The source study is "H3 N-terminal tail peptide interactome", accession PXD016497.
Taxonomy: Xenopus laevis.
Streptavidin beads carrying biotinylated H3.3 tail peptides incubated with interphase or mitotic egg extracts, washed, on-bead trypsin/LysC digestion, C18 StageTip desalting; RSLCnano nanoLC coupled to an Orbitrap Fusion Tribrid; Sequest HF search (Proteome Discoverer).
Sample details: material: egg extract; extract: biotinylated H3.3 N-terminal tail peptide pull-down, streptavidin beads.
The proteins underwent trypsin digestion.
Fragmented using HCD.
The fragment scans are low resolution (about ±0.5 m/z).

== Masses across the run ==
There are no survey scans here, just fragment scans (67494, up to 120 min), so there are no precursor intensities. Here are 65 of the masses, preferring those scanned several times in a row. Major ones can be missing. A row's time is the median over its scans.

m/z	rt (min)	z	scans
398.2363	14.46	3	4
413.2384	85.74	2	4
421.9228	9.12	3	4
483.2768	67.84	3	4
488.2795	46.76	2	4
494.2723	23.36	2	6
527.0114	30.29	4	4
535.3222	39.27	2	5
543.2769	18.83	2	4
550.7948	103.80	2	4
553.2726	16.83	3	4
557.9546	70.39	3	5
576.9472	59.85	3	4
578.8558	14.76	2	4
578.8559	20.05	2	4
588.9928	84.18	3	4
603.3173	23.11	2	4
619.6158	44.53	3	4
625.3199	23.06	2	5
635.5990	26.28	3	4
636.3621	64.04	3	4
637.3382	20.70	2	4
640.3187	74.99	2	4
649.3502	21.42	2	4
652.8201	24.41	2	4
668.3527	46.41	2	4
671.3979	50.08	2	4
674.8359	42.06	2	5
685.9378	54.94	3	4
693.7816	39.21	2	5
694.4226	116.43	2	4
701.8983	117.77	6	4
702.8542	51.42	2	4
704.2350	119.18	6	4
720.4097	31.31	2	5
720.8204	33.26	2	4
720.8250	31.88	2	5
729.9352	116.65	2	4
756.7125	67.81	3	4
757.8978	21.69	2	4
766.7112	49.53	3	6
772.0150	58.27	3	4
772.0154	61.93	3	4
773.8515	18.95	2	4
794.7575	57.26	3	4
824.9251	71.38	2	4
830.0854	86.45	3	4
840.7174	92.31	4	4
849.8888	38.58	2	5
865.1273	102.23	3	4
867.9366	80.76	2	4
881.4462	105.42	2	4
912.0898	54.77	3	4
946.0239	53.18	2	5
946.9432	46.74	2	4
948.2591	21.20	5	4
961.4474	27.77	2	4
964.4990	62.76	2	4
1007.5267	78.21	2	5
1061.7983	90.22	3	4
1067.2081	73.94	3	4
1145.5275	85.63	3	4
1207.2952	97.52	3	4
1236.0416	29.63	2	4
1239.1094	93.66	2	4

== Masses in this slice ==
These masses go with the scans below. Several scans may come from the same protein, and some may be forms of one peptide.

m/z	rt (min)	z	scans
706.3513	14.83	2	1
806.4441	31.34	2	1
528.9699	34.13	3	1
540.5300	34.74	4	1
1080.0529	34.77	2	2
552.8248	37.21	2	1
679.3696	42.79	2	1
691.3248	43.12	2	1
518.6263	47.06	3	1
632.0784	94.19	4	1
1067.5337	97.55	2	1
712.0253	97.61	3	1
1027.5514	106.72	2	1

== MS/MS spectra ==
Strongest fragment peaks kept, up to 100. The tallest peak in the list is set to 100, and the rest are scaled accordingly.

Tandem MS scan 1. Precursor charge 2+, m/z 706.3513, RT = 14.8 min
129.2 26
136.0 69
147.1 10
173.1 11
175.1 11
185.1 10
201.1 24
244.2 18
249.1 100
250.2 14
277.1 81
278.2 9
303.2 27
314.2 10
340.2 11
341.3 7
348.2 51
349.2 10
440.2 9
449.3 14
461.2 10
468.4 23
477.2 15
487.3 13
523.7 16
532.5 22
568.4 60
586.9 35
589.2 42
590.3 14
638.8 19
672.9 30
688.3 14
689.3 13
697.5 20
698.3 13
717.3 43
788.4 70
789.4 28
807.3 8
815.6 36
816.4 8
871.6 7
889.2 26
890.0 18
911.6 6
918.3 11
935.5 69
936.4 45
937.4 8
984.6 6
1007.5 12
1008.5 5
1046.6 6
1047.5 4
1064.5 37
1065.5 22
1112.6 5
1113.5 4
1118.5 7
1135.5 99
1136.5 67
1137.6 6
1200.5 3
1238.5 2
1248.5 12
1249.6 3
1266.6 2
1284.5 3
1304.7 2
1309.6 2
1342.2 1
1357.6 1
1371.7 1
Marked peaks: y1 +K = 147.1; y2 +R = 303.2; y5 +GND = 589.2; y6 +Q = 717.3; y7 +A = 788.4; y8 +F = 935.5; y8²⁺ = 468.4; y9 +E = 1064.5; y10 +A = 1135.5; y10²⁺ = 568.4; b2 +YL = 277.1; b3 +A = 348.2; b4 +E = 477.2; y1-H2O = 129.2; y9-H2O = 1046.6; y9-H2O²⁺ = 523.7; y10-NH3 = 1118.5; a2 = 249.1; a4 = 449.3; y11 or b11-NH3 = 1248.5; parent-H2O²⁺ = 697.5; y5+i = 590.3; y7+i = 789.4; y8+i = 936.4; y9+i = 1065.5; y10+i = 1136.5
Sequences that fit:
* YLAEFAQGNDRK (99%)

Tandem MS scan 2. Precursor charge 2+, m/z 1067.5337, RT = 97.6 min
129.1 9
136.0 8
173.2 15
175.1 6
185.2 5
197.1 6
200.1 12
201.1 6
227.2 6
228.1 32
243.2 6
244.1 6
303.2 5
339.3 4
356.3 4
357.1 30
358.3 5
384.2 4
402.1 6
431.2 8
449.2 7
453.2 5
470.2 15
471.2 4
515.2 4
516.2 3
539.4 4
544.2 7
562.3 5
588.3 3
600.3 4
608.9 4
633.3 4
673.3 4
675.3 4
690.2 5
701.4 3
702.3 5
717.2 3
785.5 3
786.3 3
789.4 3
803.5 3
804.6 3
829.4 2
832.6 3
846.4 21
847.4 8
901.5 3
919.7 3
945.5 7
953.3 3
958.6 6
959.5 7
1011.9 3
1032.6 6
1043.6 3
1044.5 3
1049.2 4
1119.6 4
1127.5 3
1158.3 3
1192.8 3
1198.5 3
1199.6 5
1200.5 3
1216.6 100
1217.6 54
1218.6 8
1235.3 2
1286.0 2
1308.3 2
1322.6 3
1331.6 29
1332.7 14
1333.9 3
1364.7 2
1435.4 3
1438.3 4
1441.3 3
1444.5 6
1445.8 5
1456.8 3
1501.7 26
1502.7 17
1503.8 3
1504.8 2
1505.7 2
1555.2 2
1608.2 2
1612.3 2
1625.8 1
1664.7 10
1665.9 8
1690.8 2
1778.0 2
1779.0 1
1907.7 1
Marked peaks: y1 +R = 175.1; y2 +Q = 303.2; y3 +Q = 431.2; y4 +L = 544.2; y5 +M = 675.3; y6 +N = 789.4; y7 +G = 846.4; y8 +V = 945.5; y9 +S = 1032.6; y10 +S = 1119.6; y11 +P = 1216.6; y11²⁺ = 608.9; y12 +D = 1331.6; y14 +GL = 1501.7; y15 +Y = 1664.7; b2 +NL = 228.1; b3 +E = 357.1; b4 +L = 470.2; b5 +Y = 633.3; b6 +G = 690.2; b7 +L = 803.5; y7-NH3 = 829.4; y11-H2O = 1198.5; y11-NH3 = 1199.6; b4-NH3 = 453.2; b6-NH3 = 673.3; b7-H2O = 785.5; b7-NH3 = 786.3; b8-NH3 = 901.5; a2 = 200.1; imm. Y = 136.0; b3+i = 358.3; b4+i = 471.2; y7+i = 847.4; y11-NH3+i = 1200.5; y11+i = 1217.6; y12+i = 1332.7; y14+i = 1502.7; y15+i = 1665.9
Sequences that fit:
* NLELYGLDPSSVGNMLQQR (99%)

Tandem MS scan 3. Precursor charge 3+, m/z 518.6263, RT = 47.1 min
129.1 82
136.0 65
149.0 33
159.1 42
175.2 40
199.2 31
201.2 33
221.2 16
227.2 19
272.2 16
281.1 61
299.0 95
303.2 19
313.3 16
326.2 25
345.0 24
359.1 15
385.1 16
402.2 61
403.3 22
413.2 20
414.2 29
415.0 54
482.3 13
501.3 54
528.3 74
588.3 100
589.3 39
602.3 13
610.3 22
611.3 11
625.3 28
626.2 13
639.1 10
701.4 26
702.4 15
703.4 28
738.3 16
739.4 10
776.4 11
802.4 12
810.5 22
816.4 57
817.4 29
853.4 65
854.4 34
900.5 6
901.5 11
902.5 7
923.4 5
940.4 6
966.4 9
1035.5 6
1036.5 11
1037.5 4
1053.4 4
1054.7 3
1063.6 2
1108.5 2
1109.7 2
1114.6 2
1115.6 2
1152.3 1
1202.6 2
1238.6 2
Marked peaks: y1 +R = 175.2; y2 +Q = 303.2; y3 +V = 402.2; y4 +V = 501.3; y5 +S = 588.3; y6 +I = 701.4; y7 +D = 816.4; b4 = 413.2; b5 +D = 528.3; b6 +P = 625.3; b6²⁺ = 313.3; b7 +I = 738.3; b8 +D = 853.4; b9 +I = 966.4; b10 +S = 1053.4; b10-H2O = 1035.5; b10-NH3 = 1036.5; a3 = 272.2; y3-NH3 or a4 = 385.1; y3+i = 403.3; y5+i = 589.3; b6+i = 626.2; y6+i = 702.4; y7+i = 817.4; b8+i = 854.4; b10-NH3+i = 1037.5
Sequences that fit:
* KGNIDPIDISVVQR (99%)

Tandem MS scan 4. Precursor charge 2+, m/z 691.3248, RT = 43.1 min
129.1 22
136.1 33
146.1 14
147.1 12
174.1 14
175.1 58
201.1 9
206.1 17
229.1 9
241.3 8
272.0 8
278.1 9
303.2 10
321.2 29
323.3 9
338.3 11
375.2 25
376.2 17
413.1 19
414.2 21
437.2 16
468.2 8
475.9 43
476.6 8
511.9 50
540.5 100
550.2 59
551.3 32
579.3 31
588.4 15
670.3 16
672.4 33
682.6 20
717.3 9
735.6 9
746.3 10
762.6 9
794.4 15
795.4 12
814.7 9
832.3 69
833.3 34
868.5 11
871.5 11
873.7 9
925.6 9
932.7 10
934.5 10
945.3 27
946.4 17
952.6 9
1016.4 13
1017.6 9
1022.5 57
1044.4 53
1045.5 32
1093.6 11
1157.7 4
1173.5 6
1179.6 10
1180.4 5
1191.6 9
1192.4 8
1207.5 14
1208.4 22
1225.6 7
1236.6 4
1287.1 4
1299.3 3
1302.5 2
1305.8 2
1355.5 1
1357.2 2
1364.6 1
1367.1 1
Marked peaks: y1 +R = 175.1; y3 +VY = 437.2; y4 +L = 550.2; y6 +ED = 794.4; y7²⁺ +R = 475.9; y8²⁺ +E = 540.5; y9 +E = 1208.4; b1 +[Acetyl]-M = 174.1; b2 +E = 303.2; b5 +ERE = 717.3; b6 +D = 832.3; b7 +L = 945.3; b8 +V = 1044.4; b9 +Y = 1207.5; b3-H2O = 414.2; a1 = 146.1; a8 = 1016.4; imm. Y = 136.1; b6+i = 833.3; b7+i = 946.4; b8+i = 1045.5
Sequences that fit:
* [Acetyl]-MEEREDLVYR (99%)

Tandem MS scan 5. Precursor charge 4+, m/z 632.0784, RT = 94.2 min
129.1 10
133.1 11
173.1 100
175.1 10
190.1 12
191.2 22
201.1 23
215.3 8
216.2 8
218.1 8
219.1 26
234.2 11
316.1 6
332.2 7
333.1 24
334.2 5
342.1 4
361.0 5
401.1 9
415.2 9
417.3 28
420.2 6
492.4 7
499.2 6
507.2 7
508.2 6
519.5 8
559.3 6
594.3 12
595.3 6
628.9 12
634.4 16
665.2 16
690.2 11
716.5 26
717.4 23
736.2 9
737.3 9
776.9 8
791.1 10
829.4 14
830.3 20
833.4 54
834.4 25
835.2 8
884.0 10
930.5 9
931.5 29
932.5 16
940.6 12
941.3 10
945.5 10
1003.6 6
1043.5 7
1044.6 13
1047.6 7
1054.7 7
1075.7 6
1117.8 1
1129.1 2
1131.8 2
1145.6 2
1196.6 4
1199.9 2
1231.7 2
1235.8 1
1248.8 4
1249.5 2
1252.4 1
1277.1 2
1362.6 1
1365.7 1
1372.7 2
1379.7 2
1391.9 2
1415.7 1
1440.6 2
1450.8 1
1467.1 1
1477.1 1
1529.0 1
Marked peaks: y2 +SK = 234.2; y4 +GE = 420.2; y5 +S = 507.2; y6 +S = 594.3; y7²⁺ +A = 333.1; y9 +PA = 833.4; y9²⁺ = 417.3; y12 +HLI = 1196.6; y15²⁺ +LDK = 776.9; y17²⁺ +DV = 884.0; y18²⁺ +L = 940.6; y20²⁺ +DI = 1054.7; b2 +SI = 201.1; y1-H2O = 129.1; y2-H2O = 216.2; b4-NH3 = 401.1; b20-H2O²⁺ = 1044.6; a2 = 173.1; a9 = 945.5; b17²⁺ or y18-H2O²⁺ = 931.5; y9+i = 834.4
Sequences that fit:
* SICNDILDVLDKHLIPAASSGESK (99%)

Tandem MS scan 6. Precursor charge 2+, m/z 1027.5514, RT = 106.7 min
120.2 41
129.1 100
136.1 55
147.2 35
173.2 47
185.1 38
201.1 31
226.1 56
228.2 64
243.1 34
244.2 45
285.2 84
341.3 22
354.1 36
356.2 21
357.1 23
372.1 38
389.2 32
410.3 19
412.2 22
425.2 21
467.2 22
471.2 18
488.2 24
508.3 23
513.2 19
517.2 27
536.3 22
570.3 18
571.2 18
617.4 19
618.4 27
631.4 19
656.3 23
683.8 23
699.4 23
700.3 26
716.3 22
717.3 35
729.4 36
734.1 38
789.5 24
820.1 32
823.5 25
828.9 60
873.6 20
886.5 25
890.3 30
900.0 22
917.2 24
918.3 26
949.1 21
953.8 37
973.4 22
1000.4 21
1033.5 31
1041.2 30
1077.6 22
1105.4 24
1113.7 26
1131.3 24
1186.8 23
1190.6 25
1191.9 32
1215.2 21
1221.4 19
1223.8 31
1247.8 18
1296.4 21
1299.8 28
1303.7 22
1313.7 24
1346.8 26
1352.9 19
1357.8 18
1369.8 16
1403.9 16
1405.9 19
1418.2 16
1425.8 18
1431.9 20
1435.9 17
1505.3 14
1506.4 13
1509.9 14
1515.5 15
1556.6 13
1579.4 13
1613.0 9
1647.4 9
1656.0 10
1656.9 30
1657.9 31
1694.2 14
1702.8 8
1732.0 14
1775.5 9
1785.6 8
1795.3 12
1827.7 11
Marked peaks: y1 +K = 147.2; y3 +QN = 389.2; y4 +V = 488.2; y5 +E = 617.4; y9 = 1077.6; y10 +L = 1190.6; y11 +L = 1303.7; y12 +Q = 1431.9; y12²⁺ = 716.3; y14 +PQ = 1656.9; y14²⁺ = 828.9; b2 +NL = 228.2; b3 +G = 285.2; y1-H2O = 129.1; y2-H2O = 243.1; y4-NH3 = 471.2; a5 = 467.2; y14+i = 1657.9
Sequences that fit:
* NLGLPQQLLDTMIEVQNK (99%)

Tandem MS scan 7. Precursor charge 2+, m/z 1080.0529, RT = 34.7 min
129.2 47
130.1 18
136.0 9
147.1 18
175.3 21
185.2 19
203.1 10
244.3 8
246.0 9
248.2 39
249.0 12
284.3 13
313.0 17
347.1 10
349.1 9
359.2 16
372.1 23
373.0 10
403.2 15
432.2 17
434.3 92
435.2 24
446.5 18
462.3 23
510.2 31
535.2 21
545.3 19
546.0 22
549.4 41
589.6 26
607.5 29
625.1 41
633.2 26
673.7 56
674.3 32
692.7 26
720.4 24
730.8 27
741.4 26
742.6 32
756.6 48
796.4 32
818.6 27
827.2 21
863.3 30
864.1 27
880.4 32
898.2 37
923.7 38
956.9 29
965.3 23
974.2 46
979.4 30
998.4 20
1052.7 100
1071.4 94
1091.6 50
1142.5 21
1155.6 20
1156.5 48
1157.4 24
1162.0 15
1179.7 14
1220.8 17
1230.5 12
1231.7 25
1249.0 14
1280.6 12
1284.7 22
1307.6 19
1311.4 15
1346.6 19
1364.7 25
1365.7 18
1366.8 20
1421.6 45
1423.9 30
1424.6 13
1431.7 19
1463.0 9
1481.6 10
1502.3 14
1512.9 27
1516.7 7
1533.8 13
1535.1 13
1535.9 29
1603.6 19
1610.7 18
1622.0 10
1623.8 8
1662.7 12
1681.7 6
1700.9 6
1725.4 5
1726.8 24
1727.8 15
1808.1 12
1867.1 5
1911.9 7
Marked peaks: y1 +K = 147.1; y2 +T = 248.2; y3 +V = 347.1; y4 +S = 434.3; y5 +D = 549.4; y11 = 1155.6; y12 +E = 1284.7; y13 +H = 1421.6; y15 +SL = 1622.0; y16²⁺ +H = 880.4; y17²⁺ +S = 923.7; y18²⁺ +T = 974.2; b6 = 625.1; b10 = 1091.6; b13 +SSV = 1364.7; b14²⁺ +F = 756.6; b15 +V = 1610.7; b18 +DSV = 1911.9; y1-H2O = 129.2; y14-H2O = 1516.7; b6-H2O = 607.5; b7-H2O = 720.4; b13-H2O = 1346.6; a2 = 185.2; parent-H2O²⁺ = 1071.4; y4+i = 435.2; b13+i = 1365.7
Sequences that fit:
* LVTSHSLHESSSVFVDSVTK (99%)

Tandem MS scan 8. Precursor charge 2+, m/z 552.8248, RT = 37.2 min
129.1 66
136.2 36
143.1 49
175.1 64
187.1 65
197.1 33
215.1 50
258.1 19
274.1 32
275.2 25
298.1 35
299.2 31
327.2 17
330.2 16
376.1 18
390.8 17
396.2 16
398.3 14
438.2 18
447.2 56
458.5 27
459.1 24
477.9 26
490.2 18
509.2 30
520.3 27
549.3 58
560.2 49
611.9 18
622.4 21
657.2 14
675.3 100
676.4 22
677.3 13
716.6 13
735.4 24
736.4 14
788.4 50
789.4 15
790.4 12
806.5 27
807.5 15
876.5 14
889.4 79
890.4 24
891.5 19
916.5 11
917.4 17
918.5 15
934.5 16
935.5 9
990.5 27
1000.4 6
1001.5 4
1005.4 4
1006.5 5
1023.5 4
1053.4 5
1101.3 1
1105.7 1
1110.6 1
Marked peaks: y2 +QK = 275.2; y3 +Y = 438.2; y4 +A = 509.2; y5 +L = 622.4; y6 +L = 735.4; y7 +A = 806.5; y8 +Q = 934.5; y1-H2O = 129.1; y2-NH3 = 258.1; y8-H2O = 916.5; a2 = 143.1; imm. Y = 136.2; y6+i = 736.4; y7+i = 807.5; y8+i = 935.5
Sequences that fit:
* AVQALLAYQK (98%)

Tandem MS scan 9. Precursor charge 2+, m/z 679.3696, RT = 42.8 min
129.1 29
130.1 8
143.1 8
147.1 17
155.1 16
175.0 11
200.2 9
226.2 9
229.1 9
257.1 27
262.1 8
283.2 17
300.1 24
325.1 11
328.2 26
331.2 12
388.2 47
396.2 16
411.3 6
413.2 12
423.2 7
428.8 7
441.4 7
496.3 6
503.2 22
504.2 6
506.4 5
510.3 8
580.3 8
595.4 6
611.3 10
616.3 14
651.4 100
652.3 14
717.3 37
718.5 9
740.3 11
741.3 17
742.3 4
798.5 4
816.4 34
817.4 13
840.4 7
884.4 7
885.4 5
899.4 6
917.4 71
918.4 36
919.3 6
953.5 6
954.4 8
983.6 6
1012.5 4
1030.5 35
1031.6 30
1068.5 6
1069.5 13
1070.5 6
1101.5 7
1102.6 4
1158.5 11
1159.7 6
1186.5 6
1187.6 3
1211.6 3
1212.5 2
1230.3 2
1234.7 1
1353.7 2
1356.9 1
Marked peaks: y1 +K = 147.1; y3 +PS = 331.2; y4 +G = 388.2; y5 +D = 503.2; y6 +I = 616.3; y7 +T = 717.3; y8 +V = 816.4; y9 +T = 917.4; y10 +L = 1030.5; y11 +A = 1101.5; y12 +G = 1158.5; b2 +AG = 129.1; b3 +A = 200.2; b4 +G = 257.1; b5 +A = 328.2; b6 +L = 441.4; b14 = 1211.6; y8-H2O = 798.5; y10-H2O = 1012.5; b6-H2O = 423.2; b11-NH3 = 953.5; a4 = 229.1; a5 = 300.1; a6 = 413.2; y5+i = 504.2; y7+i = 718.5; y8+i = 817.4; y9+i = 918.4; y11+i = 1102.6; y12+i = 1159.7; b14+i = 1212.5
Sequences that fit:
* AGAGALTVTIDGPSK (99%)

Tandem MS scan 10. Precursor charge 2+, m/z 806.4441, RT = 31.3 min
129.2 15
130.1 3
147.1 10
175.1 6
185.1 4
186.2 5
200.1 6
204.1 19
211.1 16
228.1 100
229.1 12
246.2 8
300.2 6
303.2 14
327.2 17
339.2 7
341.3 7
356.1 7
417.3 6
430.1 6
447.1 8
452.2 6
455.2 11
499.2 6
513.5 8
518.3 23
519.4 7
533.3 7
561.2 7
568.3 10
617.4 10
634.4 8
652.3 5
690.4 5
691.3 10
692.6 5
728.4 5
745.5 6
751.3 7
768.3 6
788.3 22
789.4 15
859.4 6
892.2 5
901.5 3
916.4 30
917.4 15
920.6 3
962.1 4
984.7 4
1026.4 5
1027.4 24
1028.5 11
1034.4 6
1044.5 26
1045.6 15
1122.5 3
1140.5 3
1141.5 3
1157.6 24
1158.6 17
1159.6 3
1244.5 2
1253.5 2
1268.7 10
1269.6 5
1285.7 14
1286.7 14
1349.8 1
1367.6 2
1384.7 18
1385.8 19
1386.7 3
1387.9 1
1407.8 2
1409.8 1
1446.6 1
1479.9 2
Marked peaks: y1 +K = 147.1; y2 +G = 204.1; y3 +V = 303.2; y5 +SQ = 518.3; y6 +V = 617.4; y7 +Q = 745.5; y8 +N = 859.4; y9 +G = 916.4; y10 +Q = 1044.5; y11 +I = 1157.6; y12 +Q = 1285.7; y13 +V = 1384.7; b2 +VQ = 228.1; b3 +V = 327.2; b4 +Q = 455.2; b5 +I = 568.3; y7-NH3 = 728.4; y10-H2O = 1026.4; y10-NH3 = 1027.4; y12-NH3 = 1268.7; y12-H2O²⁺ = 634.4; y13-NH3 = 1367.6; b2-NH3 = 211.1; a2 = 200.1; y5+i = 519.4; y9+i = 917.4; y10-NH3+i = 1028.5; y10+i = 1045.6; y11+i = 1158.6; y12-NH3+i = 1269.6; y13+i = 1385.8
Sequences that fit:
* VQVQIQGNQVSQVGK (99%)

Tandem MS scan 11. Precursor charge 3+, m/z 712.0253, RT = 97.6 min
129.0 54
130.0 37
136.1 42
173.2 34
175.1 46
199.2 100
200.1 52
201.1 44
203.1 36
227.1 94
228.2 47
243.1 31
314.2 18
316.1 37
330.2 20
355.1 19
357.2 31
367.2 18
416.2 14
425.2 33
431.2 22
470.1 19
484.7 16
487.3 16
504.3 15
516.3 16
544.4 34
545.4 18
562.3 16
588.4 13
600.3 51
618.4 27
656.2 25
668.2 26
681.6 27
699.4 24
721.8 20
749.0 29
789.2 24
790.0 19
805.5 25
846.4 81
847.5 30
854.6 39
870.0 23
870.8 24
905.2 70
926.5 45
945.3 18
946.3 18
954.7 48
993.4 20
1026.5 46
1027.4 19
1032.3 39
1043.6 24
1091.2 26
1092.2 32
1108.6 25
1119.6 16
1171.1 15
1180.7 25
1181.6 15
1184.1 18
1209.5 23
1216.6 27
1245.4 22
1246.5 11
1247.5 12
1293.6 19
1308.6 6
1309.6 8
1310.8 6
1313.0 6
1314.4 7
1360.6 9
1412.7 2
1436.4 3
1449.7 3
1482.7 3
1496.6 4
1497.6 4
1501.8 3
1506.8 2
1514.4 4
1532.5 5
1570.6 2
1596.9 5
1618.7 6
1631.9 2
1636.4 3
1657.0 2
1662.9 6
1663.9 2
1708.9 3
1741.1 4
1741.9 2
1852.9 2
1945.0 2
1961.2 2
Same neutral mass as scan 2, at another charge and at about the same time. Recurring here: scan 2's b3, y1, y3, y4, y7, y10, y11 and y14.
Marked peaks: y1 +R = 175.1; y3 +QQ = 431.2; y4 +L = 544.4; y7 +GNM = 846.4; y10 +SSV = 1119.6; y11 +P = 1216.6; y14 +GLD = 1501.8; b3 +NLE = 357.2; b14-H2O²⁺ or b14-NH3²⁺ = 721.8; imm. Y = 136.1; y7+i = 847.5
Sequences that fit:
* NLELYGLDPSSVGNMLQQR (99%)

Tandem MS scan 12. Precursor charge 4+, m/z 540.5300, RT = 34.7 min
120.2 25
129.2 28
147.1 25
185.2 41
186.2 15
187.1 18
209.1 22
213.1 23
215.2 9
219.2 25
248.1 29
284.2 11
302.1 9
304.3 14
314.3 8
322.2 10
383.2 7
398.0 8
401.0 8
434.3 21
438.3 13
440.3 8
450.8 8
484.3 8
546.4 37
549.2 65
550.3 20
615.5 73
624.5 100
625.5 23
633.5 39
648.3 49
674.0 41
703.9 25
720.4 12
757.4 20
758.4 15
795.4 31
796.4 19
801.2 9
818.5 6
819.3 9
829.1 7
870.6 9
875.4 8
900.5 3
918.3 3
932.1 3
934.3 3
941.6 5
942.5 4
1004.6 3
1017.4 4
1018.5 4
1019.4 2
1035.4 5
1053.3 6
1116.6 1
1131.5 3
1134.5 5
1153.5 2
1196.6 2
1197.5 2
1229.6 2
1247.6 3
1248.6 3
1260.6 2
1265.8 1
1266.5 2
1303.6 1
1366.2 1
The same neutral mass as scan 7, in a different charge state and at about the same time. Recurring here: scan 7's y1, y2, y4 and y5.
Marked peaks: y1 +K = 147.1; y2 +T = 248.1; y4 +SV = 434.3; y5 +D = 549.2; y6 +V = 648.3; y7 +F = 795.4; b2 +LV = 213.1; b3 +T = 314.3; b8 = 875.4; b8²⁺ = 438.3; b9 +E = 1004.6; b10²⁺ +S = 546.4; b12²⁺ +SS = 633.5; b4-H2O = 383.2; b7-H2O = 720.4; b12-H2O = 1247.6; b12-H2O²⁺ = 624.5; b13-H2O²⁺ = 674.0; a2 = 185.2; imm. F = 120.2; y5+i = 550.3; y7+i = 796.4
Sequences that fit:
* LVTSHSLHESSSVFVDSVTK (99%)

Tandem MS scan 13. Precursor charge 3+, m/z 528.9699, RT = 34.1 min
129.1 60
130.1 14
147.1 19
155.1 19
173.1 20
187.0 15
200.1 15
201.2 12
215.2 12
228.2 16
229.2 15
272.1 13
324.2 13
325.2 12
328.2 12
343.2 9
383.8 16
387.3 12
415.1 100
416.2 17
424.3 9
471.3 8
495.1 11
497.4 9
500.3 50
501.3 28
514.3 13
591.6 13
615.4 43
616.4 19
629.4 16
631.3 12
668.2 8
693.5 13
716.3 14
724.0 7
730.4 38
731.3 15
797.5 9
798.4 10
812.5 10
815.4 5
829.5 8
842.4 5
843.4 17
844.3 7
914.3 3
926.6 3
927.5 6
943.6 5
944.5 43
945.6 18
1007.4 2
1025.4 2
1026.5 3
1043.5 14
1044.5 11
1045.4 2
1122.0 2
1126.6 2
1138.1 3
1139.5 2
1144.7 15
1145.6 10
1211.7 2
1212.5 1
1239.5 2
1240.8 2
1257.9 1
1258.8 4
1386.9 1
Against scan 9, the neutral mass is about 227.16 Da heavier. Shared peaks include that scan's b3, b5, b14 and y1. Shifted by that mass: that scan's y4 to 615.4 (y6 here), y5 to 730.4 (y7 here), y6 to 843.4 (y8 here), y7 to 944.5 (y9 here), y8 to 1043.5 (y10 here).
Marked peaks: y1 +K = 147.1; y6 = 615.4; y7 +D = 730.4; y8 +I = 843.4; y9 +T = 944.5; y10 +V = 1043.5; y11 +T = 1144.7; y12²⁺ +L = 629.4; y14²⁺ +GA = 693.5; b3 +AGA = 200.1; b5 +GA = 328.2; b14 = 1211.7; y2-H2O = 228.2; y9-H2O = 926.6; y9-NH3 = 927.5; y10-NH3 = 1026.5; y11-H2O = 1126.6; y12-NH3 = 1240.8; b2 or y1-H2O = 129.1; b12²⁺ or a7 = 514.3; y6+i = 616.4; y7+i = 731.3; y8+i = 844.3; y9+i = 945.6; y10+i = 1044.5; y11+i = 1145.6
Sequences that fit:
* AGAGALTVTIDGPSKVK (99%)

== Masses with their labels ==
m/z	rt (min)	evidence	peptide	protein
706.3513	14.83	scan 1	YLAEFAQGNDRK	ywhae.S
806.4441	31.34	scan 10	VQVQIQGNQVSQVGK	eif2d.S
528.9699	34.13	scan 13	AGAGALTVTIDGPSKVK	Filamin-A isoform X1 (A0A8J1LP05)
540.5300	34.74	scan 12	LVTSHSLHESSSVFVDSVTK	Filamin-A isoform X1 (A0A8J1LP05)
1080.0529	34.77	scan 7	LVTSHSLHESSSVFVDSVTK	Filamin-A isoform X1 (A0A8J1LP05)
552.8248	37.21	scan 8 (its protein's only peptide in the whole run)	AVQALLAYQK	Ribosomal L1 domain-containing protein 1 (A0A974BUX0) (rests on one peptide)
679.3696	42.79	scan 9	AGAGALTVTIDGPSK	Filamin-A isoform X1 (A0A8J1LP05)
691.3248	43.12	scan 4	[Acetyl]-MEEREDLVYR	ywhae.S
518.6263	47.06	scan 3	KGNIDPIDISVVQR	eif2d.S
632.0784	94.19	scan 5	SICNDILDVLDKHLIPAASSGESK	ywhae.S
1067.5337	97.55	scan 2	NLELYGLDPSSVGNMLQQR	eif2d.S
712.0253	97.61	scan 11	NLELYGLDPSSVGNMLQQR	eif2d.S
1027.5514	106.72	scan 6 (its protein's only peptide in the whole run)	NLGLPQQLLDTMIEVQNK	gtpbp6 (rests on one peptide)

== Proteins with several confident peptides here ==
- Scans 1, 4 and 5: 3 peptides of 14-3-3 protein epsilon (ywhae.S, O57468). These scans cover residues 1-10, 95-118 and 131-142 of its 255 residues.
- Scans 2, 3, 10 and 11: 3 peptides of Eukaryotic translation initiation factor 2D (eif2d.S, A1L106). These scans cover residues 485-498, 509-527 and 544-558 of its 583 residues.
- Scans 7, 9, 12 and 13: 3 peptides of Filamin-A isoform X1 (LOC108699999, A0A8J1LP05). These scans cover residues 2454-2470 and 2518-2537 of its 2644 residues.